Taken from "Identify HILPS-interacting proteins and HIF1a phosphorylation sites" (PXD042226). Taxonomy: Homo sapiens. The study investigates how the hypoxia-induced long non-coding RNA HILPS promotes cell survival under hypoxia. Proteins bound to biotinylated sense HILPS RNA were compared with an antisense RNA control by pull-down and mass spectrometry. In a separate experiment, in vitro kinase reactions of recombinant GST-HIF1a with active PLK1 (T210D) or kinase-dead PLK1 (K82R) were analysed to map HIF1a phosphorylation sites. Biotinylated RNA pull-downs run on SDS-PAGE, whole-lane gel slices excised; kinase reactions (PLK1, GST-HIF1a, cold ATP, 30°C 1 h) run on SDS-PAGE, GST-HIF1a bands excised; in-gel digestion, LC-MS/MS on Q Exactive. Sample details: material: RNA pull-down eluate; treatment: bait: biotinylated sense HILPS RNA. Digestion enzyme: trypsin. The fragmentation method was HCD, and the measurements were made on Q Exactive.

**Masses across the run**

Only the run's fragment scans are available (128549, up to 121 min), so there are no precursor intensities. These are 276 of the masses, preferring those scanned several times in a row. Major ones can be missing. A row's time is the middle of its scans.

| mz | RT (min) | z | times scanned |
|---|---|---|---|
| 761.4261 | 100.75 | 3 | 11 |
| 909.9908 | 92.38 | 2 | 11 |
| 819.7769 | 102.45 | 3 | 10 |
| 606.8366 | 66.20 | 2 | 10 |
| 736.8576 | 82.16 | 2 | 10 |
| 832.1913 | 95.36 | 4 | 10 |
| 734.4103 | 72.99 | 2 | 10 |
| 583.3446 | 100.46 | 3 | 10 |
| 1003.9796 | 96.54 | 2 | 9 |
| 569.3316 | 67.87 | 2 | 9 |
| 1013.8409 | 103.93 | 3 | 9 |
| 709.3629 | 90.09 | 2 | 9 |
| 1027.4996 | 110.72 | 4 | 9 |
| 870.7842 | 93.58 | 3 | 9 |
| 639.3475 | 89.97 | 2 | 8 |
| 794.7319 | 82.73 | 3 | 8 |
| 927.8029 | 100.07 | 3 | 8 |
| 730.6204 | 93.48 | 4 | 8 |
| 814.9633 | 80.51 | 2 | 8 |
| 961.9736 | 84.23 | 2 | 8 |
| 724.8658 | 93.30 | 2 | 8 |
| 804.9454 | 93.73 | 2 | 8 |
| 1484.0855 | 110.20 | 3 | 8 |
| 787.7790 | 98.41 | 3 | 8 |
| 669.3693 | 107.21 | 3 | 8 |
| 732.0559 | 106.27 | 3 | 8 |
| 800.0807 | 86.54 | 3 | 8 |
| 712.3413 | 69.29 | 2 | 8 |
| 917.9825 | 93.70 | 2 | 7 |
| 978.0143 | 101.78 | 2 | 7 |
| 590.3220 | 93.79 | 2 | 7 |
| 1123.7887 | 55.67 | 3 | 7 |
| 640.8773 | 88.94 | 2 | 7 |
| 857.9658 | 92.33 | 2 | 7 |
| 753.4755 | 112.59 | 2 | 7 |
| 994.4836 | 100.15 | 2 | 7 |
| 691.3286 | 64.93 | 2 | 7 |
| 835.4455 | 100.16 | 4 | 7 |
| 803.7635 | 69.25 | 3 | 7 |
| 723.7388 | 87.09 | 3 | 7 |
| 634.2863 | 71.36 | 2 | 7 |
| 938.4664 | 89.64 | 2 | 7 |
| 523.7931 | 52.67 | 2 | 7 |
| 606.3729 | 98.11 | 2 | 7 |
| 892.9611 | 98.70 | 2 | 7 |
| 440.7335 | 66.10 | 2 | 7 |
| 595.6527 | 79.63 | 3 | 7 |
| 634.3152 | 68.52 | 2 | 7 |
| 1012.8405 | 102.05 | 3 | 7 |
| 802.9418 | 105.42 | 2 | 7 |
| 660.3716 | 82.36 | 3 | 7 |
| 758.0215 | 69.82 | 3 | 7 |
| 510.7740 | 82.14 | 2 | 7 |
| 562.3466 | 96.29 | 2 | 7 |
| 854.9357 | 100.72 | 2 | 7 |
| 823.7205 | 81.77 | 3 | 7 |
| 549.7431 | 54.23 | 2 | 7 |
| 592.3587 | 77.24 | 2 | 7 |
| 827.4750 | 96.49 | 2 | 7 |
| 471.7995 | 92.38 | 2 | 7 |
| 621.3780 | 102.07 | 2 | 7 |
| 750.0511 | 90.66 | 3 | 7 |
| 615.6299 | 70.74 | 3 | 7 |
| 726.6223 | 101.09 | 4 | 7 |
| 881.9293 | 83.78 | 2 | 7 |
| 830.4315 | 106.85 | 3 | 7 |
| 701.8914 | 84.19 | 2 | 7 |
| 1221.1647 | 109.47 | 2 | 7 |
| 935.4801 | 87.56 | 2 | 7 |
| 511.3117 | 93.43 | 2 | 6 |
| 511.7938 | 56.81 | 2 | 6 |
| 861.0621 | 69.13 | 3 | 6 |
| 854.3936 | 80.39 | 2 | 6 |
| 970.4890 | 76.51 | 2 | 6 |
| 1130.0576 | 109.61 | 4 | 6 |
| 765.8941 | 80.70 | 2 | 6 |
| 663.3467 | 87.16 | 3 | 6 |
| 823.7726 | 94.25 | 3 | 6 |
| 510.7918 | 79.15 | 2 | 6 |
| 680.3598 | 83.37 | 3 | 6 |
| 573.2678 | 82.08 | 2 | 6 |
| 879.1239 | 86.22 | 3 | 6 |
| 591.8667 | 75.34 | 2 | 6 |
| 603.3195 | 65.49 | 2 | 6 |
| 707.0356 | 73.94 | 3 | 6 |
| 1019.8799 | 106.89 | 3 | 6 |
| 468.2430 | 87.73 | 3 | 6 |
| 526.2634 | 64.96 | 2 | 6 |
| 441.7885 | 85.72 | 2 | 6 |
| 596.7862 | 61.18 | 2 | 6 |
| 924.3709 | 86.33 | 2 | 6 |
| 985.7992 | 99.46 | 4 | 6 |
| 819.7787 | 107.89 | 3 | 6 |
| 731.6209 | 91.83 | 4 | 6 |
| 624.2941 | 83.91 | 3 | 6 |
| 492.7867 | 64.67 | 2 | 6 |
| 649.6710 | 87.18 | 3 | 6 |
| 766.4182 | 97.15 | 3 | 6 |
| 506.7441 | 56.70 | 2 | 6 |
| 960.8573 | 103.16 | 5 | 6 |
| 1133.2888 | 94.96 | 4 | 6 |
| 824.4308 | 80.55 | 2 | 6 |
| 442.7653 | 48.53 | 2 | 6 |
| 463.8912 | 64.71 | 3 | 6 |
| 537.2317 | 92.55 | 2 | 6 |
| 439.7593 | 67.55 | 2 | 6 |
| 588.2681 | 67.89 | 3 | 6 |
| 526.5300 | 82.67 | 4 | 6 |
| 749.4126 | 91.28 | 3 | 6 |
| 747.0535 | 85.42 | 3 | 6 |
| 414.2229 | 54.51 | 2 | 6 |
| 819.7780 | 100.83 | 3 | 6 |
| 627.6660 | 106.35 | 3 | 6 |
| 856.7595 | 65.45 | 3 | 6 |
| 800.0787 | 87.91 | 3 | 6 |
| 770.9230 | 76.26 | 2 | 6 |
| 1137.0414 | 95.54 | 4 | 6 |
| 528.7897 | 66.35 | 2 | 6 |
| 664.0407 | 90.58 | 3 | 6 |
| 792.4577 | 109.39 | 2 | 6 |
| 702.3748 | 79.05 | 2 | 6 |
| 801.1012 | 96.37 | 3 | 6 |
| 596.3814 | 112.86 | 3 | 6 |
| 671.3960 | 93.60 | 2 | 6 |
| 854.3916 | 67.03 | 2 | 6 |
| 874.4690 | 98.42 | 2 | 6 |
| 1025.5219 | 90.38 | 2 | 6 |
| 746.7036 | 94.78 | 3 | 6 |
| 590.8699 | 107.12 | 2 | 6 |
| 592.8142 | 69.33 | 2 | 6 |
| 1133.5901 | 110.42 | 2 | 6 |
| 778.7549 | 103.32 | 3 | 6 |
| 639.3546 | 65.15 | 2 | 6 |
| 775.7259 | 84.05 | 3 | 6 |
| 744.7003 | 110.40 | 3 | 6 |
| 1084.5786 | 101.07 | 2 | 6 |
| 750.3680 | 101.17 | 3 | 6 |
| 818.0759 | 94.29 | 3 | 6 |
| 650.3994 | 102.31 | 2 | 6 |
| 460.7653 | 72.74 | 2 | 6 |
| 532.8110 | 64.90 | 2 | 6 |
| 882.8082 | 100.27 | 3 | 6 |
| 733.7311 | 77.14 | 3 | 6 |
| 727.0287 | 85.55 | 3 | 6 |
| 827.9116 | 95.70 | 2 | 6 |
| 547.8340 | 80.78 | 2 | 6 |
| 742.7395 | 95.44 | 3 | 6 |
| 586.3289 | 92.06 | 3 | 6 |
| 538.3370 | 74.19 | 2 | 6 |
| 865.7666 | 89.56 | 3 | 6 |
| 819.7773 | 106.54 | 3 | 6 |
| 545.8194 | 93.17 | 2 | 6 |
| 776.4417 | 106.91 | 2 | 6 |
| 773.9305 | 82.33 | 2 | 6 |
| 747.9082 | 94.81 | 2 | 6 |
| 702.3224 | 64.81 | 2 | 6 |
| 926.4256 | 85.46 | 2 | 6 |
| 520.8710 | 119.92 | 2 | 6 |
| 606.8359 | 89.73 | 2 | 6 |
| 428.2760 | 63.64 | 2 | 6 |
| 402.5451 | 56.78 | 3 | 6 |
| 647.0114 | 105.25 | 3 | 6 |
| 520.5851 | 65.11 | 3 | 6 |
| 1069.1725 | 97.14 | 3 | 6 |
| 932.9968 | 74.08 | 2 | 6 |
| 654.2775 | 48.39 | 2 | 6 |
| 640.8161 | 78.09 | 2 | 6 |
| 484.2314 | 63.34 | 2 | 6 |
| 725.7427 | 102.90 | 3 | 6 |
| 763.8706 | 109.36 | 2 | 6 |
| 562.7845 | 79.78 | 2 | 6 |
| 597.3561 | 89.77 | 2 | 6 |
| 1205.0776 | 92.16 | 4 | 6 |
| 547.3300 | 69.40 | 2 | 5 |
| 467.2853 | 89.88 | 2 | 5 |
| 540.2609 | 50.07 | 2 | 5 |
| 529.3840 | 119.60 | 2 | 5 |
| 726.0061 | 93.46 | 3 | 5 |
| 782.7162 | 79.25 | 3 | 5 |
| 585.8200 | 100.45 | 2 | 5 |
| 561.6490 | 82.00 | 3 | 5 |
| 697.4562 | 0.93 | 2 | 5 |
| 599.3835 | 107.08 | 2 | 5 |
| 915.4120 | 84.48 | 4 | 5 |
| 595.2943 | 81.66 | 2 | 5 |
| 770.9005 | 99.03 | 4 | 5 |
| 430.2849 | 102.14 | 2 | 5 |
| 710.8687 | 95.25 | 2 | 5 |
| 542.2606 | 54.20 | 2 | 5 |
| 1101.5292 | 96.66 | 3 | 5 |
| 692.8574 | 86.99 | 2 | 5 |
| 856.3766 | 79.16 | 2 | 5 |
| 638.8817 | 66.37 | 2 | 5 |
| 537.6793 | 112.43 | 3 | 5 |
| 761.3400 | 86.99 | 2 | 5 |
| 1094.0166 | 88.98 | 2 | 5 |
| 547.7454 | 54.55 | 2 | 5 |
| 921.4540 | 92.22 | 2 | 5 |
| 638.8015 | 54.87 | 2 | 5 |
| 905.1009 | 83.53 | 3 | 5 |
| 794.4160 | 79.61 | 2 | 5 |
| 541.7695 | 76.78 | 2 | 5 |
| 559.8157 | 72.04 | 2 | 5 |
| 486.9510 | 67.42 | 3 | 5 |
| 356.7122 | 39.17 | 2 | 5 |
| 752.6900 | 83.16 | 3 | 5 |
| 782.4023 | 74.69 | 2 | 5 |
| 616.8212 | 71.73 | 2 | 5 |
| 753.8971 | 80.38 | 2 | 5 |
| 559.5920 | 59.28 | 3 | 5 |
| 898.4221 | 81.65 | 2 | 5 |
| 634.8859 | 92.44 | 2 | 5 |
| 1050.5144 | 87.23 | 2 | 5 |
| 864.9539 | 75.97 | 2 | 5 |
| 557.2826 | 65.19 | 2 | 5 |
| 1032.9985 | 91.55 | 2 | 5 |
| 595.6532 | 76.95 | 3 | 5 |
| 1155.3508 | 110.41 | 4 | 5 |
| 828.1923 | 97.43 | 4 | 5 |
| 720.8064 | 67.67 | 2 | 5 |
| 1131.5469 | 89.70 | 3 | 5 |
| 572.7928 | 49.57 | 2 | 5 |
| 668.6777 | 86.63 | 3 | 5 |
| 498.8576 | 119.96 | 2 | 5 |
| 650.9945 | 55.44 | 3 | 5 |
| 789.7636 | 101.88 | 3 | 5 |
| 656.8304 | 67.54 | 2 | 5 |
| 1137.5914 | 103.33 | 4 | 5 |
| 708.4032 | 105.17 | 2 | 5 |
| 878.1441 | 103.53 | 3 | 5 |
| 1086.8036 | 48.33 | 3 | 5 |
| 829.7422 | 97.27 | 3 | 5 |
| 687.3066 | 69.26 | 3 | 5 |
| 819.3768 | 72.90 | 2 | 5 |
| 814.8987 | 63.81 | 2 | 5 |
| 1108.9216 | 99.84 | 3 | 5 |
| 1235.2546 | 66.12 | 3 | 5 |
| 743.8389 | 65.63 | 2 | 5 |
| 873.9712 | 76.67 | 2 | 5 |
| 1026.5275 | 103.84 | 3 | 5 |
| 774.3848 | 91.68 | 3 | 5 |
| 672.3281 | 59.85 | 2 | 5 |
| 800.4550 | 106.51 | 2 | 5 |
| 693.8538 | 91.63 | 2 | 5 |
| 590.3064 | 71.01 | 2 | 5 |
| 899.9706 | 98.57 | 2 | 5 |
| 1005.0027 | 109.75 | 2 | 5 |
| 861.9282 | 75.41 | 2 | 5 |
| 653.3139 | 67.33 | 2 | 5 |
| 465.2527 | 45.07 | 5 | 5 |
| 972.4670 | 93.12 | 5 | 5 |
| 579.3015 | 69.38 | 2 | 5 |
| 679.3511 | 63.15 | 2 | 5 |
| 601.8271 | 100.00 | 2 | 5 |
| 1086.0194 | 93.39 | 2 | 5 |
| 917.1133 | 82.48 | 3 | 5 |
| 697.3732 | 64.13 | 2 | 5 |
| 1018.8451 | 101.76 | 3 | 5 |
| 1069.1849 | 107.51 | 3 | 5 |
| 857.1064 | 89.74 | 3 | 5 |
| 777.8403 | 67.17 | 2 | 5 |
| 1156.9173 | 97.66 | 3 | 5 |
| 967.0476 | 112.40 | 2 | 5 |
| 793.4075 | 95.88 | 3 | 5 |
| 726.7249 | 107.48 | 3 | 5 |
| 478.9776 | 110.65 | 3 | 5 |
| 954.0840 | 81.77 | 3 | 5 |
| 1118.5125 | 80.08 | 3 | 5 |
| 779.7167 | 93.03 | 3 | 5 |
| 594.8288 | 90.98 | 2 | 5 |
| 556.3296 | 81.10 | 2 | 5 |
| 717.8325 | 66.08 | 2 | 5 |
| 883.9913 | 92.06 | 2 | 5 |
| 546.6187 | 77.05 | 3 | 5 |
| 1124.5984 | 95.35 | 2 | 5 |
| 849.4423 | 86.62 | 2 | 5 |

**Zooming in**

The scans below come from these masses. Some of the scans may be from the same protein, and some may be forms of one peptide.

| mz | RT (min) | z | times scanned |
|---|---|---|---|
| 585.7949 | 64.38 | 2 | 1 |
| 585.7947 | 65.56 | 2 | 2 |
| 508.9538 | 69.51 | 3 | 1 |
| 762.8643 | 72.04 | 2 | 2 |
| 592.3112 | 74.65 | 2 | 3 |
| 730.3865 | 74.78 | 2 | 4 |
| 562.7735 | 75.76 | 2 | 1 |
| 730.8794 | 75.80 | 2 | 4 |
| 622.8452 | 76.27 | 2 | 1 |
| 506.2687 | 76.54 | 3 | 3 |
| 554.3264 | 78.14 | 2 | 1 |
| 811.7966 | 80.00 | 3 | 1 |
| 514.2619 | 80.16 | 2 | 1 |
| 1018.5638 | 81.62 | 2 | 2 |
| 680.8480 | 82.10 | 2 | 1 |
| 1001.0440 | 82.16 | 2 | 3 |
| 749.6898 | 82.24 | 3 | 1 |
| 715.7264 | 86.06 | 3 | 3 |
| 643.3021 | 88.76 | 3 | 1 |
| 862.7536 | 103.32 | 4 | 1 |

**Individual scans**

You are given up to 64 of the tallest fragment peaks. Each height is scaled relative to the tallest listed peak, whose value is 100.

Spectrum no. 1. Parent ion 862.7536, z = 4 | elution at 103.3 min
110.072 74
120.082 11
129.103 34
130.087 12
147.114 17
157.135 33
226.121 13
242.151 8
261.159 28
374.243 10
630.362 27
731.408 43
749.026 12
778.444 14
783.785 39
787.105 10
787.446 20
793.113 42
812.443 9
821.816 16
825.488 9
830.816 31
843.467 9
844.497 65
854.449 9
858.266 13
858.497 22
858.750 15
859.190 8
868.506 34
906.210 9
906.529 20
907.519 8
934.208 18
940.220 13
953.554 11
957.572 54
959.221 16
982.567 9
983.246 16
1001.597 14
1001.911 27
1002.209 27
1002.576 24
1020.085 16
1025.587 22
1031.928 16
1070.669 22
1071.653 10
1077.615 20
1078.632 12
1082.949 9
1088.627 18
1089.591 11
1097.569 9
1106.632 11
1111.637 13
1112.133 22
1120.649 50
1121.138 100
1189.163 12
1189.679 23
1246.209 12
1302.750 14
Proposed peptides:
#1 AIGIGAYLVRLGQRTIQ[Deamidated]VENSHLILTGAGALNK: 0.30
#2 AIGIGAYLVRLGQRTIQVEN[Deamidated]SHLILTGAGALNK: 0.25
#3 AIGIGAYLVRLGQ[Deamidated]RTIQVENSHLILTGAGALNK: 0.25
#4 AIGIGAYLVRLGQRTIQVENSHLILTGAGALNK selected as M+1: 0.05
Annotation, taking the likeliest candidate: 1121.138 b21^2, 110.072 imm. H, 844.497 y9, 957.572 y10, 731.408 y8, 129.103 y1-H2O, 157.135 a2, 261.159 y2, 1001.911 b29^3, 630.362 y7, 1189.679 b22^2, 858.497 parent-NH3^4, 1070.669 y11, 1112.133 b21-H2O^2, 1025.587 b30^3, 1077.615 b20^2, 906.529 b17^2, 1088.627 y31^3, 147.114 y1, 959.221 b27^3, 1031.928 y29^3, 858.750 parent-NH3^4 13C, 1302.750 b24^2, 940.220 b26^3, 1246.209 b23^2, 130.087 y1-NH3, 374.243 y3, 242.151 b3

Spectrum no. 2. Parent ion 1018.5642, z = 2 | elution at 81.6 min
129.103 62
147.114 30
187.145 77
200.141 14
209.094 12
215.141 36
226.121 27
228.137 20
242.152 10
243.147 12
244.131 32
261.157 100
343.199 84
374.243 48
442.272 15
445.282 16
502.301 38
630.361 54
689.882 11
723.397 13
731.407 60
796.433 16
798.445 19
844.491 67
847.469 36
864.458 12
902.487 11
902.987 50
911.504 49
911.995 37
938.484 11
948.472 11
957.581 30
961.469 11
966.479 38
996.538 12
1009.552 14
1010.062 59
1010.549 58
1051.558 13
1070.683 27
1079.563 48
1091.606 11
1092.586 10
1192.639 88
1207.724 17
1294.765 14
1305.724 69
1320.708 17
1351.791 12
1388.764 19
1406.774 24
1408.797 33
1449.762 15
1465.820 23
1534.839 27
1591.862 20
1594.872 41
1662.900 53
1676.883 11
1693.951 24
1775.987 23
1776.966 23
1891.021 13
Proposed peptides:
#1 TIQVE[Carbamidomethyl]NSHLILTGAGALNK: 0.70
#2 anything else: 0.30
Annotation: 261.157 y2, 1192.639 b10, 343.199 b3, 187.145 a2, 1305.724 b11, 844.491 y9, 129.103 y1-H2O, 731.407 y8, 1010.062 parent-NH3^2, 630.361 y7, 1662.900 b16, 902.987 y17-NH3^2, 911.504 y17^2, 1079.563 b9, 374.243 y3, 1594.872 y15, 966.479 b8, 502.301 y5, 215.141 b2, 847.469 y16^2, 1408.797 y14, 244.131 y2-NH3, 957.581 y10, 147.114 y1, 1534.839 b14, 1070.683 y11, 1693.951 y16, 1406.774 b12, 1775.987 b17, 1591.862 b15, 228.137 int QV, 1388.764 b12-H2O, 1207.724 y12, 445.282 y4, 796.433 b15^2, 442.272 b4, 1009.552 parent-H2O^2, 200.141 int QV-CO, 1294.765 y13, 1051.558 a9, 723.397 b13-H2O^2, 243.147 y2-H2O, 1676.883 y16-NH3, 902.487 y17-H2O^2, 948.472 b8-H2O, 242.152 int IQ

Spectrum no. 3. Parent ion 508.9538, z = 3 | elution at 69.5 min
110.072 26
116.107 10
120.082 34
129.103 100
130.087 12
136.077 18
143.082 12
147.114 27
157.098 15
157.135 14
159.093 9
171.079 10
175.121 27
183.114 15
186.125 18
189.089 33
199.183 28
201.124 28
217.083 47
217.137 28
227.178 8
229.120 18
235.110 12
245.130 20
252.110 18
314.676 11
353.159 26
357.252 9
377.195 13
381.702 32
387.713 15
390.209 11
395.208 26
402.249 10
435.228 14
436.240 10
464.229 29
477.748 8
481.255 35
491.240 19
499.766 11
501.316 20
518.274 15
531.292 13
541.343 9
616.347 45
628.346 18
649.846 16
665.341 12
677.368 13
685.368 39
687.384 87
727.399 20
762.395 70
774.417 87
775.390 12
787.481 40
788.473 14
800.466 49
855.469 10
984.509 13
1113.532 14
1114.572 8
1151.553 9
Proposed peptides:
#1 IIGKEEGIGPENLR: 0.99
Annotation: 685.368 y6, 199.183 a2, 175.121 y1, 727.399 b7, 628.346 y5, 649.846 y12^2, 531.292 y4, 984.509 y9, 314.676 y5^2, 855.469 y8, 402.249 y3, 541.343 b5, 227.178 b2

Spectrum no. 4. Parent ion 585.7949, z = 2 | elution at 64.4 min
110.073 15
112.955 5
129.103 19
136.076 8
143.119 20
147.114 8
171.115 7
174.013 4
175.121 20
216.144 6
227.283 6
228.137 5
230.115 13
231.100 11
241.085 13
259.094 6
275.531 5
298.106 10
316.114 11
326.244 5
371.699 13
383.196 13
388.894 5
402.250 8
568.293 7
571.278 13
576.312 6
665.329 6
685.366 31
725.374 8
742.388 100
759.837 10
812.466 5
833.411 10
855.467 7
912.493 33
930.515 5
Proposed peptides:
#1 EEGIGPE[Carbamidomethyl]NLR: 0.75
#2 anything else: 0.25
Annotation: 742.388 y6, 912.493 y8, 685.366 y5, 175.121 y1, 143.119 int GI-CO, 571.278 y4-NH3, 371.699 y6^2, 241.085 b2-H2O, 231.100 a2, 316.114 b3, 298.106 b3-H2O, 402.250 y3, 725.374 y6-NH3, 855.467 y7, 171.115 int GI, 259.094 b2, 228.137 int NL

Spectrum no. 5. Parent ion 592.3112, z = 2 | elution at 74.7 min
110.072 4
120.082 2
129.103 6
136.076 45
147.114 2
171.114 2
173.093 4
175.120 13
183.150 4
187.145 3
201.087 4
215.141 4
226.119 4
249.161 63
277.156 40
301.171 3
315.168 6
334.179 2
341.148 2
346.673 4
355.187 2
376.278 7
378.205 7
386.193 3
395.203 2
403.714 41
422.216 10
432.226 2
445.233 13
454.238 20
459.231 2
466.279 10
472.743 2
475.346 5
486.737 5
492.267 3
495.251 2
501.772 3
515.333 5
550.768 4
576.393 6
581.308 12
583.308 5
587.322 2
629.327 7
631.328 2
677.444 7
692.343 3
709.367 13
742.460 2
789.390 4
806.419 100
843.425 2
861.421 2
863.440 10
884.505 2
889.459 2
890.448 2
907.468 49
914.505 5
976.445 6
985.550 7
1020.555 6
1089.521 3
Proposed peptides:
#1 YLTPQDYKR: 0.99
Annotation: 806.419 y6, 249.161 a2, 907.468 y7, 136.076 imm. Y, 403.714 y6^2, 277.156 b2, 454.238 y7^2, 445.233 y7-H2O^2, 709.367 y5, 175.120 y1, 581.308 y4, 466.279 y3, 378.205 b3, 1020.555 y8, 583.308 parent-H2O^2, 789.390 y6-NH3, 215.141 int LT, 226.119 int PQ, 346.673 y5-NH3^2, 501.772 y8-H2O^2, 692.343 y5-NH3, 187.145 int LT-CO, 341.148 int PQD, 355.187 y5^2, 890.448 y7-NH3, 889.459 y7-H2O, 395.203 y6-NH3^2

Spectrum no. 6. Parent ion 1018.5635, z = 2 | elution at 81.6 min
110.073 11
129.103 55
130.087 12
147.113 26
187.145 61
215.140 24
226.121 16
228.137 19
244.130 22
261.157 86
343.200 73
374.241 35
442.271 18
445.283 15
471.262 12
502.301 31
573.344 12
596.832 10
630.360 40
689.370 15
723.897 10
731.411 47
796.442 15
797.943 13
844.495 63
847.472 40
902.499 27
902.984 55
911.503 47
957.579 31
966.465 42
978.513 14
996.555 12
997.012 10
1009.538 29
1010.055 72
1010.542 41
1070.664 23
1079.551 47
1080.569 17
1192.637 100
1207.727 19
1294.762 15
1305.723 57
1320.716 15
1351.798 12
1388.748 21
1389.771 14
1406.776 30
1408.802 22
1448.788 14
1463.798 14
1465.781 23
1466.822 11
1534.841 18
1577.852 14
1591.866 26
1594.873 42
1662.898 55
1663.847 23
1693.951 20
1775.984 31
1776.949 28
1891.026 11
Proposed peptides:
#1 TIQVE[Carbamidomethyl]NSHLILTGAGALNK: 0.90
Annotation: 1192.637 b10, 261.157 y2, 343.200 b3, 1010.055 parent-NH3^2, 844.495 y9, 187.145 a2, 1305.723 b11, 902.984 y17-NH3^2, 1662.898 b16, 129.103 y1-H2O, 911.503 y17^2, 1079.551 b9, 731.411 y8, 1594.873 y15, 966.465 b8, 630.360 y7, 847.472 y16^2, 374.241 y3, 502.301 y5, 957.579 y10, 1775.984 b17, 1406.776 b12, 902.499 y17-H2O^2, 1591.866 b15, 147.113 y1, 215.140 b2, 1070.664 y11, 244.130 y2-NH3, 1408.802 y14, 1388.748 b12-H2O, 1693.951 y16, 1207.727 y12, 228.137 int QV, 442.271 b4, 1534.841 b14, 796.442 b15^2, 445.283 y4, 1294.762 y13, 1577.852 y15-NH3, 1463.798 b13, 797.943 y15^2, 130.087 y1-NH3, 573.344 y6, 110.073 imm. H, 723.897 b13-NH3^2, 596.832 b10^2

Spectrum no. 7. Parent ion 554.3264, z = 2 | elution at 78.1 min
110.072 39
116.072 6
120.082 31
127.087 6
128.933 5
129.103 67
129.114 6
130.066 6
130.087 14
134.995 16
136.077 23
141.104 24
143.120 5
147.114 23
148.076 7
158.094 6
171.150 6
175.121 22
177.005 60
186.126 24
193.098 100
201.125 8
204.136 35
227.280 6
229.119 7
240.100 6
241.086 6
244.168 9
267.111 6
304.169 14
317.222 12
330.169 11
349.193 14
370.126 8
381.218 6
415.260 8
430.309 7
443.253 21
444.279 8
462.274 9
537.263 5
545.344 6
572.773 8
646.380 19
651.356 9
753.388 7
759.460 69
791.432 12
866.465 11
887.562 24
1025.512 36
Proposed peptides:
#1 [Carbamidomethyl]-YKITDIIGK: 0.85
#2 anything else: 0.15
Annotation: 193.098 a1, 759.460 y7, 129.103 y1-H2O, 204.136 y2, 186.126 y2-H2O, 887.562 y8, 136.077 imm. Y, 147.114 y1, 443.253 int ITDI, 646.380 y6, 130.087 y1-NH3, 349.193 b2, 317.222 y3, 791.432 b6, 330.169 int ITD, 462.274 b3, 444.279 y8^2, 201.125 int DI-CO, 229.119 int DI, 430.309 y4

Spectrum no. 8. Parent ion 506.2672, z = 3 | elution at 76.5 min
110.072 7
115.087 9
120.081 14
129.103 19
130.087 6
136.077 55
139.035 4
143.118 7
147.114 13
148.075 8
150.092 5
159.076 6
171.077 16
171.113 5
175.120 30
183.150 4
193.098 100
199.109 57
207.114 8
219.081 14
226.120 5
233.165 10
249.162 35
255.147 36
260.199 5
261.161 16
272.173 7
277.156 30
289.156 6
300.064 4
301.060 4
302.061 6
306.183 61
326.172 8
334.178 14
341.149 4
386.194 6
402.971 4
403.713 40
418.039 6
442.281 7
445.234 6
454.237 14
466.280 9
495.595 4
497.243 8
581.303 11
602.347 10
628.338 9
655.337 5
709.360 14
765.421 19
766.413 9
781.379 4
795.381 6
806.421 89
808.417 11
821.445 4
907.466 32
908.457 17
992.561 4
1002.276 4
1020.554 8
Against scan 5, this peptide measures about 333.17 Da heavier. The peaks in common include scan 5's y3, y4, y5, y6, y6^2, y7, y7^2 and y8.
Proposed peptides:
#1 [Carbamidomethyl]-YLYLTPQDYKR: 0.70
#2 anything else: 0.30
Annotation: 193.098 a1, 806.421 y6, 306.183 a2, 199.109 int TP, 136.077 imm. Y, 403.713 y6^2, 249.162 int LY-CO, 907.466 y7, 175.120 y1, 277.156 int LY, 334.178 b2, 454.237 y7^2, 709.360 y5, 581.303 y4, 808.417 b6, 466.280 y3, 497.243 b3, 1020.554 y8, 445.234 y7-H2O^2, 226.120 int PQ, 171.113 int TP-CO, 341.149 int PQD

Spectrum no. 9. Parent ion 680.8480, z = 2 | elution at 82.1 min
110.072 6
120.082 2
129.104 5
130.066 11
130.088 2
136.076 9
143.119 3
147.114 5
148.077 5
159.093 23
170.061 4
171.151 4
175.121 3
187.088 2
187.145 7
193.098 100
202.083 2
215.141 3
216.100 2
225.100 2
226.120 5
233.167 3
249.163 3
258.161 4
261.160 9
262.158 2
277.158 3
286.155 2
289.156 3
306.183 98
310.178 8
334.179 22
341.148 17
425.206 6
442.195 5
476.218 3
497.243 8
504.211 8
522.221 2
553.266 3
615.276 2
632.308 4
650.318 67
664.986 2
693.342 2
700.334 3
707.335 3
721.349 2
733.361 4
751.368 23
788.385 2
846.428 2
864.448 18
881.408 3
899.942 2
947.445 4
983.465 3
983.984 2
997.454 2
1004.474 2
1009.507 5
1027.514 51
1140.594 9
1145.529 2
Proposed peptides:
#1 [Carbamidomethyl]-YLYLTPQDYK: 0.85
#2 anything else: 0.15
Annotation: 193.098 a1, 306.183 a2, 650.318 y5, 1027.514 y8, 751.368 y6, 334.179 b2, 864.448 y7, 341.148 int PQD, 1140.594 y9, 136.076 imm. Y, 310.178 y2, 497.243 b3, 504.211 int PQDY, 187.145 int LT-CO, 425.206 y3, 226.120 int PQ, 442.195 int TPQD, 129.104 y1-H2O, 1009.507 y8-H2O, 147.114 y1, 632.308 y5-H2O, 733.361 y6-H2O, 553.266 y4, 249.163 int LY-CO, 277.158 int LY, 215.141 int LT, 130.088 y1-NH3

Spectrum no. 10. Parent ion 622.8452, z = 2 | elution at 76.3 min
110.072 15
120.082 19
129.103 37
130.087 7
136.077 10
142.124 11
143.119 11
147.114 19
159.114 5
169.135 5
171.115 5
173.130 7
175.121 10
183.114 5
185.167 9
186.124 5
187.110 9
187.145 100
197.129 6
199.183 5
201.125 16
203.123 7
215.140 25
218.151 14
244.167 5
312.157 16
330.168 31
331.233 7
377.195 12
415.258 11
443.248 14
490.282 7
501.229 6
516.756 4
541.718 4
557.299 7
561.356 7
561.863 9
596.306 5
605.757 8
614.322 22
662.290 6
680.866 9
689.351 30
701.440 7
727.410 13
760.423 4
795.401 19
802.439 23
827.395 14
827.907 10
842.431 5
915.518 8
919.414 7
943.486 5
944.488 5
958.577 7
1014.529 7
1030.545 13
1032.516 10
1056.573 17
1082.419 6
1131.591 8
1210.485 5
Proposed peptides:
#1 ITDIIGKEEGIG: 0.99
Annotation: 187.145 a2, 330.168 b3, 689.351 y7, 215.140 b2, 802.439 y8, 614.322 parent-NH3^2, 1056.573 b10, 312.157 b3-H2O, 443.248 b4, 1030.545 y10, 415.258 a4, 915.518 y9, 1131.591 y11, 557.299 y11-H2O^2, 197.129 b2-H2O, 186.124 int GK, 171.115 y2-H2O

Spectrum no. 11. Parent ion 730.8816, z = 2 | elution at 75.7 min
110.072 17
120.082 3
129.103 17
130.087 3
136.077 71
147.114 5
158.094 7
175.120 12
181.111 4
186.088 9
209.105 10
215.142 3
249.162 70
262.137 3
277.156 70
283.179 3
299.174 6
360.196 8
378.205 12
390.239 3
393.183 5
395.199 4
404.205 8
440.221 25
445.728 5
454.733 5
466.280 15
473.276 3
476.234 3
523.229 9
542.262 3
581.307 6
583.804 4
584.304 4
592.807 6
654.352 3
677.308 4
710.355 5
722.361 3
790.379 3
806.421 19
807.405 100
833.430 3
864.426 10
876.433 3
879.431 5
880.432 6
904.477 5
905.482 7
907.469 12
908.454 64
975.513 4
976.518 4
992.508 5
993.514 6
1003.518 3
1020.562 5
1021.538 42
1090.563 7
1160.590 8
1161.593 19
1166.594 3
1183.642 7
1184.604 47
Relative to scan 5, this peptide measures about 277.14 Da heavier. The peaks in common include scan 5's b2, y1, y3 and y4. Moved by the same mass, divided by the ion's charge: scan 5's y7 to 1184.604 (y9 here), y7^2 to 592.807 (y9^2 here).
Proposed peptides:
#1 YLYLTPQ[Deamidated]DYKR: 0.99
Annotation: 807.405 y6, 136.077 imm. Y, 277.156 b2, 249.162 a2, 908.454 y7, 1184.604 y9, 1021.538 y8, 440.221 b3, 466.280 y3, 378.205 int YLT, 175.120 y1, 360.196 int YLT-H2O, 404.205 y6^2, 158.094 y1-NH3, 581.307 y4, 592.807 y9^2, 710.355 y5, 445.728 y7-H2O^2, 454.733 y7^2, 395.199 y6-H2O^2, 584.304 y9-H2O^2 13C, 583.804 y9-H2O^2, 1166.594 y9-H2O, 722.361 parent-NH3^2, 390.239 int LYL, 654.352 b5, 1003.518 y8-H2O, 215.142 int LT, 790.379 y6-NH3

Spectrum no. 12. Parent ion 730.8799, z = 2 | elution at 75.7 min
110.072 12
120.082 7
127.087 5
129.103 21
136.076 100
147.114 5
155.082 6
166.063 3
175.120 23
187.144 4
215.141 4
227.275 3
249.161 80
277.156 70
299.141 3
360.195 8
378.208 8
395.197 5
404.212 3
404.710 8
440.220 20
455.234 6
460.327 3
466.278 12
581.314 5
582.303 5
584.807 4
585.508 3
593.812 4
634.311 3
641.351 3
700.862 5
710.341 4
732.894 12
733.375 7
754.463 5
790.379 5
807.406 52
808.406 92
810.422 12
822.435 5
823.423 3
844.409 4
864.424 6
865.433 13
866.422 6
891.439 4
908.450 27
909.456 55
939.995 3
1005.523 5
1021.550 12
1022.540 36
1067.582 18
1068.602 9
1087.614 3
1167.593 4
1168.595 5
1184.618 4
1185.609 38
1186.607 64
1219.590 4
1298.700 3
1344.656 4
Same precursor as scan 11 and at about the same time. The peaks in common include that scan's y3, y4, y5, y6, y6^2, y7, y8 and y9.
Proposed peptides:
#1 YLYLTPQ[Deamidated]DYKR: 0.98
Annotation: 136.076 imm. Y, 249.161 a2, 277.156 b2, 807.406 y6, 908.450 y7, 175.120 y1, 440.220 b3, 466.278 y3, 1021.550 y8, 1168.595 y9-NH3 13C, 790.379 y6-NH3, 395.197 y6-H2O^2, 581.314 y4, 710.341 y5, 215.141 int LT, 891.439 y7-NH3, 1184.618 y9, 187.144 int LT-CO, 1167.593 y9-NH3, 404.212 y6^2

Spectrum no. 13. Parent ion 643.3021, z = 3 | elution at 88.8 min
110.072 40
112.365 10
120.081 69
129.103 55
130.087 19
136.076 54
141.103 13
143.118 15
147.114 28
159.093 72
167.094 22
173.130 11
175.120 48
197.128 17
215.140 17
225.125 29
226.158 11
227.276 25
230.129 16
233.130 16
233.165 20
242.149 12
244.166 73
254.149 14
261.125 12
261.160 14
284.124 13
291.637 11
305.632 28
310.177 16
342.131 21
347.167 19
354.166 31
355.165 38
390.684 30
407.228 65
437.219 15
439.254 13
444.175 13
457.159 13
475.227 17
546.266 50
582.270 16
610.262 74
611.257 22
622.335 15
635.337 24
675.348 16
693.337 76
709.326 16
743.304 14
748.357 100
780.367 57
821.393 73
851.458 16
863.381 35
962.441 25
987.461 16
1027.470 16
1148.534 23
Proposed peptides:
#1 H[Carbamidomethyl]MFHVAWVDPEDPYK: 0.25
#2 HMFH[Carbamidomethyl]VAWVDPEDPYK: 0.25
#3 [Carbamidomethyl]-HMFHVAWVDPEDPYK: 0.20
#4 HM[Carbamidomethyl]FHVAWVDPEDPYK: 0.05
#5 anything else: 0.25
Annotation, taking the likeliest candidate: 748.357 y6, 610.262 b4, 159.093 imm. W, 120.081 imm. F, 407.228 y3, 780.367 b6, 129.103 y1-H2O, 136.076 imm. Y, 110.072 imm. H, 355.165 b5^2, 863.381 y7, 390.684 b6^2, 147.114 y1, 305.632 b4^2, 962.441 y8, 1148.534 y9, 167.094 a1, 342.131 int DPE, 130.087 y1-NH3, 233.130 int PY-CO, 709.326 b5, 310.177 y2, 457.159 int DPED, 261.125 int PY

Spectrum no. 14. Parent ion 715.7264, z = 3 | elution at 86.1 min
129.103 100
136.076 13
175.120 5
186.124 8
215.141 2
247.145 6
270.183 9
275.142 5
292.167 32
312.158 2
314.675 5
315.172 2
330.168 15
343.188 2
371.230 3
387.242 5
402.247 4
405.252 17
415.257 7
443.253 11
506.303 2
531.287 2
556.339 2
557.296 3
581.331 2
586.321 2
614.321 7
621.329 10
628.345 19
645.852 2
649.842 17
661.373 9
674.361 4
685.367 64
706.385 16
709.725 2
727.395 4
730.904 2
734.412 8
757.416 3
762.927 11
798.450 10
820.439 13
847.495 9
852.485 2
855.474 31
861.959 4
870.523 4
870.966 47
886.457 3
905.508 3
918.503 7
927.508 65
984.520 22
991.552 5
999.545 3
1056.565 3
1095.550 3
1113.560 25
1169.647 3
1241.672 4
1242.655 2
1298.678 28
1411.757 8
Relative to scan 3, the neutral mass is about 620.32 Da heavier. The peaks in common include scan 3's y3, y4, y5, y5^2, y6, y8, y9 and y12^2. Moved by the same mass: that scan's b2 to 847.495 (b7 here).
Proposed peptides:
#1 YKITDIIGKEEGIGPENLR: 0.99
Annotation: 927.508 y17^2, 685.367 y6, 870.966 y16^2, 292.167 b2, 855.474 y8, 1298.678 y12, 1113.560 y10, 984.520 y9, 628.345 y5, 405.252 b3, 649.842 y12^2, 706.385 y13^2, 330.168 int ITD, 136.076 imm. Y, 820.439 y15^2, 762.927 y14^2, 443.253 int ITDI, 798.450 y7, 621.329 b5, 661.373 y18^3, 847.495 b7, 186.124 int GK, 1411.757 y13, 734.412 b6, 918.503 y17-H2O^2, 175.120 y1, 275.142 b2-NH3, 314.675 y5^2, 991.552 y18^2, 387.242 b3-H2O, 402.247 y3, 861.959 y16-H2O^2, 674.361 b12^2, 1095.550 y10-H2O, 645.852 b11^2, 730.904 b13^2, 581.331 b10^2, 343.188 y6^2, 709.725 parent-H2O^3, 506.303 b4, 312.158 int ITD-H2O, 215.141 int IT, 531.287 y4

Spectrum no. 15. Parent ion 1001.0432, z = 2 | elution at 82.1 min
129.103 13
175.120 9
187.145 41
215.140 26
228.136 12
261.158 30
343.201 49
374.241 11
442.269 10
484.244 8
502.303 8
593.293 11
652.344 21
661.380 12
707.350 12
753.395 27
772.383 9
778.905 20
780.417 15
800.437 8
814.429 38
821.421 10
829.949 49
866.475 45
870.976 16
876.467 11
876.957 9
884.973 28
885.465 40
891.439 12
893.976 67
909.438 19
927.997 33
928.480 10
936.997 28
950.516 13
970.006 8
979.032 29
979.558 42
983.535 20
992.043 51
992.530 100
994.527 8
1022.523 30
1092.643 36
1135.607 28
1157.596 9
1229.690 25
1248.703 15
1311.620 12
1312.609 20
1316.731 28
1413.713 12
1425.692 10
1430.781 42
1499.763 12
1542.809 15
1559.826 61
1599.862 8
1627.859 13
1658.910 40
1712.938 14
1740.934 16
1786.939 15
Proposed peptides: no confident match

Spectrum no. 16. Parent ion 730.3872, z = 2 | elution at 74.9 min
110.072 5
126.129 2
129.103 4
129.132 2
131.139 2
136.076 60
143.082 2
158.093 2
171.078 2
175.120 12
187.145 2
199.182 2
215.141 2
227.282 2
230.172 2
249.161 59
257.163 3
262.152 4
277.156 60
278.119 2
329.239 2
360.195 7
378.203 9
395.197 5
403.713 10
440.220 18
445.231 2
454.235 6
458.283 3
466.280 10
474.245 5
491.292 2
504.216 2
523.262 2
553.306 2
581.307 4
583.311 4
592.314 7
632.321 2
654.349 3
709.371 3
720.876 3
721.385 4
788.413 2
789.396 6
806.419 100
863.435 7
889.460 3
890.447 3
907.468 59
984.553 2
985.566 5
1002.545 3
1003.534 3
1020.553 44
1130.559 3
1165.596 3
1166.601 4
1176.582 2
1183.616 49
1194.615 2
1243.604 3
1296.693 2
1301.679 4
Against scan 12, the neutral mass is about 0.99 Da lighter. The peaks in common include that scan's b2, b3, y1, y3 and y4. Shifted by that mass, divided by the ion's charge: that scan's y5 to 709.371, y6 to 806.419, y6^2 to 403.713, y7 to 907.468, y8 to 1020.553.
Proposed peptides:
#1 YLYLTPQDYKR: 0.99
Annotation: 806.419 y6, 277.156 b2, 136.076 imm. Y, 249.161 a2, 907.468 y7, 1183.616 y9, 1020.553 y8, 440.220 b3, 175.120 y1, 466.280 y3, 403.713 y6^2, 378.203 int YLT, 360.195 int YLT-H2O, 592.314 y9^2, 454.235 y7^2, 789.396 y6-NH3, 395.197 y6-NH3^2, 1166.601 y9-NH3, 583.311 y9-H2O^2, 721.385 parent-H2O^2, 581.307 y4, 709.371 y5, 1002.545 y8-H2O, 889.460 y7-H2O, 1003.534 y8-NH3, 1165.596 y9-H2O, 890.447 y7-NH3, 654.349 b5, 491.292 int LYLT, 215.141 int LT, 553.306 b4, 187.145 int LT-CO, 445.231 y7-H2O^2, 1296.693 y10, 788.413 y6-H2O, 158.093 y1-NH3

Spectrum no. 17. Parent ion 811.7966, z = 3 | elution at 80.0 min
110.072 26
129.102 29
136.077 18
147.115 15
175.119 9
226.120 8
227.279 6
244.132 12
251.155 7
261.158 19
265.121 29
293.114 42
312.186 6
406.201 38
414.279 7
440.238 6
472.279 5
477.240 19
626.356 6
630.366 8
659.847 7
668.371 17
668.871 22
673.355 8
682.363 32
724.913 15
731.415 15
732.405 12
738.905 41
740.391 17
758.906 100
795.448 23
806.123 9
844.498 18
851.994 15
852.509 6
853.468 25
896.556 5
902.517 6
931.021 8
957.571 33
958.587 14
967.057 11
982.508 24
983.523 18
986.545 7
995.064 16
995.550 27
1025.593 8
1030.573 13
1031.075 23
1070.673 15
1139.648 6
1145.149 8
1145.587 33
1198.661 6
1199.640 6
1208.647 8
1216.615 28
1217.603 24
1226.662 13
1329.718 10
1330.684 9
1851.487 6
Against scan 6, this peptide measures about 397.26 Da heavier. Shared peaks include that scan's y1, y2, y7, y8, y9, y10 and y11. Shifted by that mass, divided by the ion's charge: that scan's b10^2 to 795.448 (b14^2 here), b15^2 to 995.064 (b19^2 here).
Proposed peptides:
#1 LGQRTIQVENSHLILTGAGALNK: 0.99
Annotation: 738.905 b13^2, 957.571 y10, 682.363 b12^2, 129.102 y1-H2O, 110.072 imm. H, 1031.075 b20^2 13C, 795.448 b14^2, 261.158 y2, 844.498 y9, 995.064 b19^2, 731.415 y8, 1070.673 y11, 851.994 b15^2, 147.115 y1, 1226.662 b11, 1030.573 b20^2, 244.132 y2-NH3, 806.123 parent-NH3^3, 673.355 b12-H2O^2, 1025.593 b9, 630.366 y7, 1208.647 b11-H2O, 931.021 b17^2, 986.545 b19-NH3^2, 1198.661 a11, 1139.648 b10, 902.517 b16^2, 896.556 b8

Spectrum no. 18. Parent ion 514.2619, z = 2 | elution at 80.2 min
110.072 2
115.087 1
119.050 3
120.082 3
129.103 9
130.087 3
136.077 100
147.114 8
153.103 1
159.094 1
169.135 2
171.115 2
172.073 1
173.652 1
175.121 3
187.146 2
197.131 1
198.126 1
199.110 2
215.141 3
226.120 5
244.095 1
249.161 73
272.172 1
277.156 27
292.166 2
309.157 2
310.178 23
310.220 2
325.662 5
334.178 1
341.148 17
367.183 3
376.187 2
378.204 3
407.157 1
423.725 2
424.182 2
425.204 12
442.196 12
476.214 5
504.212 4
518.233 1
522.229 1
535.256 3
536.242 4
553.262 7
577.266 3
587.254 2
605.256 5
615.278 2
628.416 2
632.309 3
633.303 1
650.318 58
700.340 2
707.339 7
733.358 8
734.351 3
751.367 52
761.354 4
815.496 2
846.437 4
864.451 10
Compared with scan 5, the neutral mass is about 156.10 Da lighter. The peaks in common include that scan's b2 and b3. Moved by the same mass, divided by the ion's charge: that scan's y3 to 310.178 (y2 here), y4 to 425.204 (y3 here), y5 to 553.262 (y4 here), y6 to 650.318 (y5 here), y6^2 to 325.662 (y5^2 here).
Proposed peptides:
#1 YLTPQDYK: 0.99
Annotation: 136.077 imm. Y, 249.161 a2, 650.318 y5, 751.367 y6, 277.156 b2, 310.178 y2, 341.148 int PQD, 442.196 int TPQD, 425.204 y3, 864.451 y7, 129.103 y1-H2O, 147.114 y1, 733.358 y6-H2O, 553.262 y4, 325.662 y5^2, 226.120 int PQ, 536.242 y4-NH3, 504.212 int PQDY, 846.437 y7-H2O, 378.204 b3, 215.141 int LT, 130.087 y1-NH3, 535.256 y4-H2O, 367.183 y6-H2O^2, 632.309 y5-H2O, 700.340 b6-H2O, 292.166 y2-H2O, 423.725 y7-H2O^2, 187.146 int LT-CO, 199.110 int TP, 376.187 y6^2, 171.115 int TP-CO, 244.095 int QD, 198.126 int PQ-CO, 407.157 int QDY, 197.131 int LT-H2O

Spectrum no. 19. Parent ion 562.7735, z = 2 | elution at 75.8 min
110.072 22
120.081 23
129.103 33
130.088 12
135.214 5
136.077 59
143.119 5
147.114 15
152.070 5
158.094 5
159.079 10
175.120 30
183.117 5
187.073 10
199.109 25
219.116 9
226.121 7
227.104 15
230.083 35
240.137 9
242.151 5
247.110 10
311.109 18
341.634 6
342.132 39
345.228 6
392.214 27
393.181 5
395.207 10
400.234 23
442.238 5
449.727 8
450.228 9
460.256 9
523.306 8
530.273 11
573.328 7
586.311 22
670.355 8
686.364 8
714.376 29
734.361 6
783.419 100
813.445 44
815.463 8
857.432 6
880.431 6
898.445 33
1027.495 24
Proposed peptides:
#1 PEDPYKGYR: 0.99
Annotation: 783.419 y6, 136.077 imm. Y, 342.132 b3, 898.445 y7, 175.120 y1, 392.214 y6^2, 199.109 a2, 1027.495 y8, 227.104 b2, 395.207 y3, 523.306 y4, 449.727 y7^2, 686.364 y5, 880.431 y7-H2O, 158.094 y1-NH3

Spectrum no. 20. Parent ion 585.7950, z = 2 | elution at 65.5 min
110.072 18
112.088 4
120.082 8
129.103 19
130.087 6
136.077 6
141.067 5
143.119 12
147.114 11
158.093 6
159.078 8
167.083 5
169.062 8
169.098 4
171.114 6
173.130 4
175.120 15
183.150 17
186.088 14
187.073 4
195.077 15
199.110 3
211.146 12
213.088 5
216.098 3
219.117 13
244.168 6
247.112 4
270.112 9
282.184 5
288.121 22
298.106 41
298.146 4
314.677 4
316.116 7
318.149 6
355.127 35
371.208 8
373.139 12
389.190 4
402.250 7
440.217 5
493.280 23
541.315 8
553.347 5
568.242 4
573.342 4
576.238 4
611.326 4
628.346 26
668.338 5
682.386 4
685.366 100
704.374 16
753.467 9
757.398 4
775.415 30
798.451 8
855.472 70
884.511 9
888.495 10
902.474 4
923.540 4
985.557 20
Compared with scan 3, this peptide measures about 354.26 Da lighter. The peaks in common include that scan's y1, y3, y5, y5^2, y6 and y8. Moved by the same mass: scan 3's b7 to 373.139 (b3 here).
Proposed peptides:
#1 E[Carbamidomethyl]EGIGPENLR: 0.60
#2 [Carbamidomethyl]-EEGIGPENLR: 0.15
#3 EE[Carbamidomethyl]GIGPENLR: 0.10
Annotation, taking the likeliest candidate: 685.366 y6, 855.472 y8, 298.106 b2-H2O, 355.127 b3-H2O, 628.346 y5, 288.121 a2, 175.120 y1, 373.139 b3, 143.119 int GI-CO, 169.062 int EG-H2O, 798.451 y7, 159.078 a1, 402.250 y3, 316.116 b2, 171.114 int GI, 158.093 y1-NH3, 668.338 y6-NH3, 314.677 y5^2, 611.326 y5-NH3, 112.088 imm. R-NH3, 187.073 int EG

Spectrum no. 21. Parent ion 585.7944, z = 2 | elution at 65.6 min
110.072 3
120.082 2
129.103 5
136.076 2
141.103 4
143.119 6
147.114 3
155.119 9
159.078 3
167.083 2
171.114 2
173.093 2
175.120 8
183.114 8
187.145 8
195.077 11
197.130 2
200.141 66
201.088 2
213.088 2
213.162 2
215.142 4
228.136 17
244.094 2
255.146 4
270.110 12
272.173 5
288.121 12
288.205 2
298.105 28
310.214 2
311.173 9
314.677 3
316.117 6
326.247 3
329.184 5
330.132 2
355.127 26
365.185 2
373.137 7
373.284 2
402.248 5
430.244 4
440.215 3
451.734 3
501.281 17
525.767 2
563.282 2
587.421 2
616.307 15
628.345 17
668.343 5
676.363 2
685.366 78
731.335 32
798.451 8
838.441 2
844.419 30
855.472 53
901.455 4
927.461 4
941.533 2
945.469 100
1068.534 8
Compared with scan 3, this peptide measures about 354.27 Da lighter. The peaks in common include that scan's y1, y3, y5, y5^2, y6 and y8. Moved by the same mass: scan 3's b7 to 373.137 (b3 here).
Proposed peptides:
#1 EE[Carbamidomethyl]GIGPENLR: 0.55
#2 E[Carbamidomethyl]EGIGPENLR: 0.10
#3 [Carbamidomethyl]-EEGIGPENLR: 0.10
#4 anything else: 0.25
Annotation, taking the likeliest candidate: 685.366 y6, 855.472 y8, 298.105 b2-H2O, 355.127 b3-H2O, 228.136 int GIG, 628.345 y5, 288.121 a2, 175.120 y1, 798.451 y7, 373.137 b3, 316.117 b2, 402.248 y3, 668.343 y6-NH3, 314.677 y5^2, 288.205 y2, 838.441 y8-NH3

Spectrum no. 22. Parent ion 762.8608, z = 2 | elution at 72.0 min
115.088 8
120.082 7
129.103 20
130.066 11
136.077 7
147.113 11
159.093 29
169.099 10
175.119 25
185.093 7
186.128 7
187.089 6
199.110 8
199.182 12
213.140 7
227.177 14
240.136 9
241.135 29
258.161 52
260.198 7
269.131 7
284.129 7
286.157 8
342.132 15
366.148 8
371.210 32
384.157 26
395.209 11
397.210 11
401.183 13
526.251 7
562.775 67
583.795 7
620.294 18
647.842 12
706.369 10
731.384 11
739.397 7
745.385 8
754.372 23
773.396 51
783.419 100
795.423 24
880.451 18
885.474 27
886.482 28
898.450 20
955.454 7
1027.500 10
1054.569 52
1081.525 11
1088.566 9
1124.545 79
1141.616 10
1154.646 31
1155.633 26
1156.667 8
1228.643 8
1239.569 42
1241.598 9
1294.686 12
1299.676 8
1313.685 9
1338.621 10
Against scan 19, the neutral mass is about 400.17 Da heavier. Shared peaks include that scan's y1, y3, y6, y7 and y8.
Proposed peptides:
#1 WVDPEDPYKGYR: 0.99
Annotation: 783.419 y6, 1124.545 y9, 562.775 y9^2, 258.161 a2, 1239.569 y10, 159.093 imm. W, 175.119 y1, 898.450 y7, 880.451 y7-H2O, 620.294 y10^2, 342.132 int DPE, 401.183 b3, 395.209 y3, 1027.500 y8, 1338.621 y11, 286.157 b2, 136.077 imm. Y

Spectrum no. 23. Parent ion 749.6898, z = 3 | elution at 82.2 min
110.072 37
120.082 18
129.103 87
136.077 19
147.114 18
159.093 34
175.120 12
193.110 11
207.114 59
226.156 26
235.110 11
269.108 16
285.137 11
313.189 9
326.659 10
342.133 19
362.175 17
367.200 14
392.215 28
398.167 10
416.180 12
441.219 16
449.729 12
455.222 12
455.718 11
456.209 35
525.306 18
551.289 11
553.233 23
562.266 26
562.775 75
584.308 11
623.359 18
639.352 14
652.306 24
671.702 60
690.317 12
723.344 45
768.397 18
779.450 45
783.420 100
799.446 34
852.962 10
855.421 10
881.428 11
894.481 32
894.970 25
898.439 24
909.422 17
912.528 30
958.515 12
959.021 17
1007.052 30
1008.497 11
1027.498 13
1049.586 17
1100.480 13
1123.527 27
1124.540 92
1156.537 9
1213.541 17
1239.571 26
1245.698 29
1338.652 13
Against scan 22, this peptide measures about 722.34 Da heavier. Recurring here: that scan's y1, y6, y7, y8, y9, y9^2 and y10. Moved by the same mass: that scan's b2 to 1008.497 (b8 here), b3 to 1123.527 (b9 here).
Proposed peptides:
#1 HMFHVAWVDPEDPYKGYR: 0.99
Annotation: 783.420 y6, 1124.540 y9, 562.775 y9^2, 723.344 b6, 110.072 imm. H, 159.093 imm. W, 392.215 y6^2, 1123.527 b9, 1239.571 y10, 562.266 b9^2, 898.439 y7, 652.306 b5, 553.233 b4, 136.077 imm. Y, 342.133 int DPE, 120.082 imm. F, 909.422 b7, 362.175 b6^2, 441.219 y7-NH3^2, 269.108 b2, 1338.652 y11, 1027.498 y8, 449.729 y7^2, 416.180 b3, 175.120 y1, 455.222 b7^2, 285.137 int FH, 1008.497 b8, 881.428 y7-NH3, 326.659 b5^2, 398.167 b3-H2O

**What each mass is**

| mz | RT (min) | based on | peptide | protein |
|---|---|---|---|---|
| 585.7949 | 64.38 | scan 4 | EEGIGPE[Carbamidomethyl]NLR (uncertain) | ACACA, if the peptide is right |
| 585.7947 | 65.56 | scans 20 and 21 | E[Carbamidomethyl]EGIGPENLR (site uncertain) | ACACA |
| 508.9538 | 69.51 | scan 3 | IIGKEEGIGPENLR | ACACA |
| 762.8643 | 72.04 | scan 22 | WVDPEDPYKGYR | ACACA |
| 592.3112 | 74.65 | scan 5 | YLTPQDYKR | ACACA |
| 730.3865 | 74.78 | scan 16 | YLYLTPQDYKR | ACACA |
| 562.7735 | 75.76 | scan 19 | PEDPYKGYR | ACACA |
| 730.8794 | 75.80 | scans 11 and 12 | YLYLTPQ[Deamidated]DYKR | ACACA |
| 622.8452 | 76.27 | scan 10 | ITDIIGKEEGIG | ACACA |
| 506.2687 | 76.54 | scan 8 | [Carbamidomethyl]-YLYLTPQDYKR (uncertain) | ACACA, if the peptide is right |
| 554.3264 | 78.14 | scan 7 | [Carbamidomethyl]-YKITDIIGK | ACACA |
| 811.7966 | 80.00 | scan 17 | LGQRTIQVENSHLILTGAGALNK | ACACA |
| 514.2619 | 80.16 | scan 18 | YLTPQDYK | ACACA |
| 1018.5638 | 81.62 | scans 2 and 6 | TIQVE[Carbamidomethyl]NSHLILTGAGALNK | ACACA |
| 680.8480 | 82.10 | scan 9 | [Carbamidomethyl]-YLYLTPQDYK | ACACA |
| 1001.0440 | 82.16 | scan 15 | no label | - |
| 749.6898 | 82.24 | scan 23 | HMFHVAWVDPEDPYKGYR | ACACA |
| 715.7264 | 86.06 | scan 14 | YKITDIIGKEEGIGPENLR | ACACA |
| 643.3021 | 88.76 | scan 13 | H[Carbamidomethyl]MFHVAWVDPEDPYK (only a guess) | ACACA, if the peptide is right |
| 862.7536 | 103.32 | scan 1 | AIGIGAYLVRLGQRTIQ[Deamidated]VENSHLILTGAGALNK (uncertain) | ACACA |

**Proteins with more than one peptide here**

- Scans 1, 3, 5, 6, 7, 9, 10, 11, 12, 14, 16, 17, 18, 19, 20, 22 and 23: 15 peptides of Acetyl-CoA carboxylase 1 (ACACA, Q13085). These scans cover residues 1732-1760, 1780-1798 and 1824-1856 of its 2346 residues. Scans 2, 4, 8, 13 and 21 may belong here too.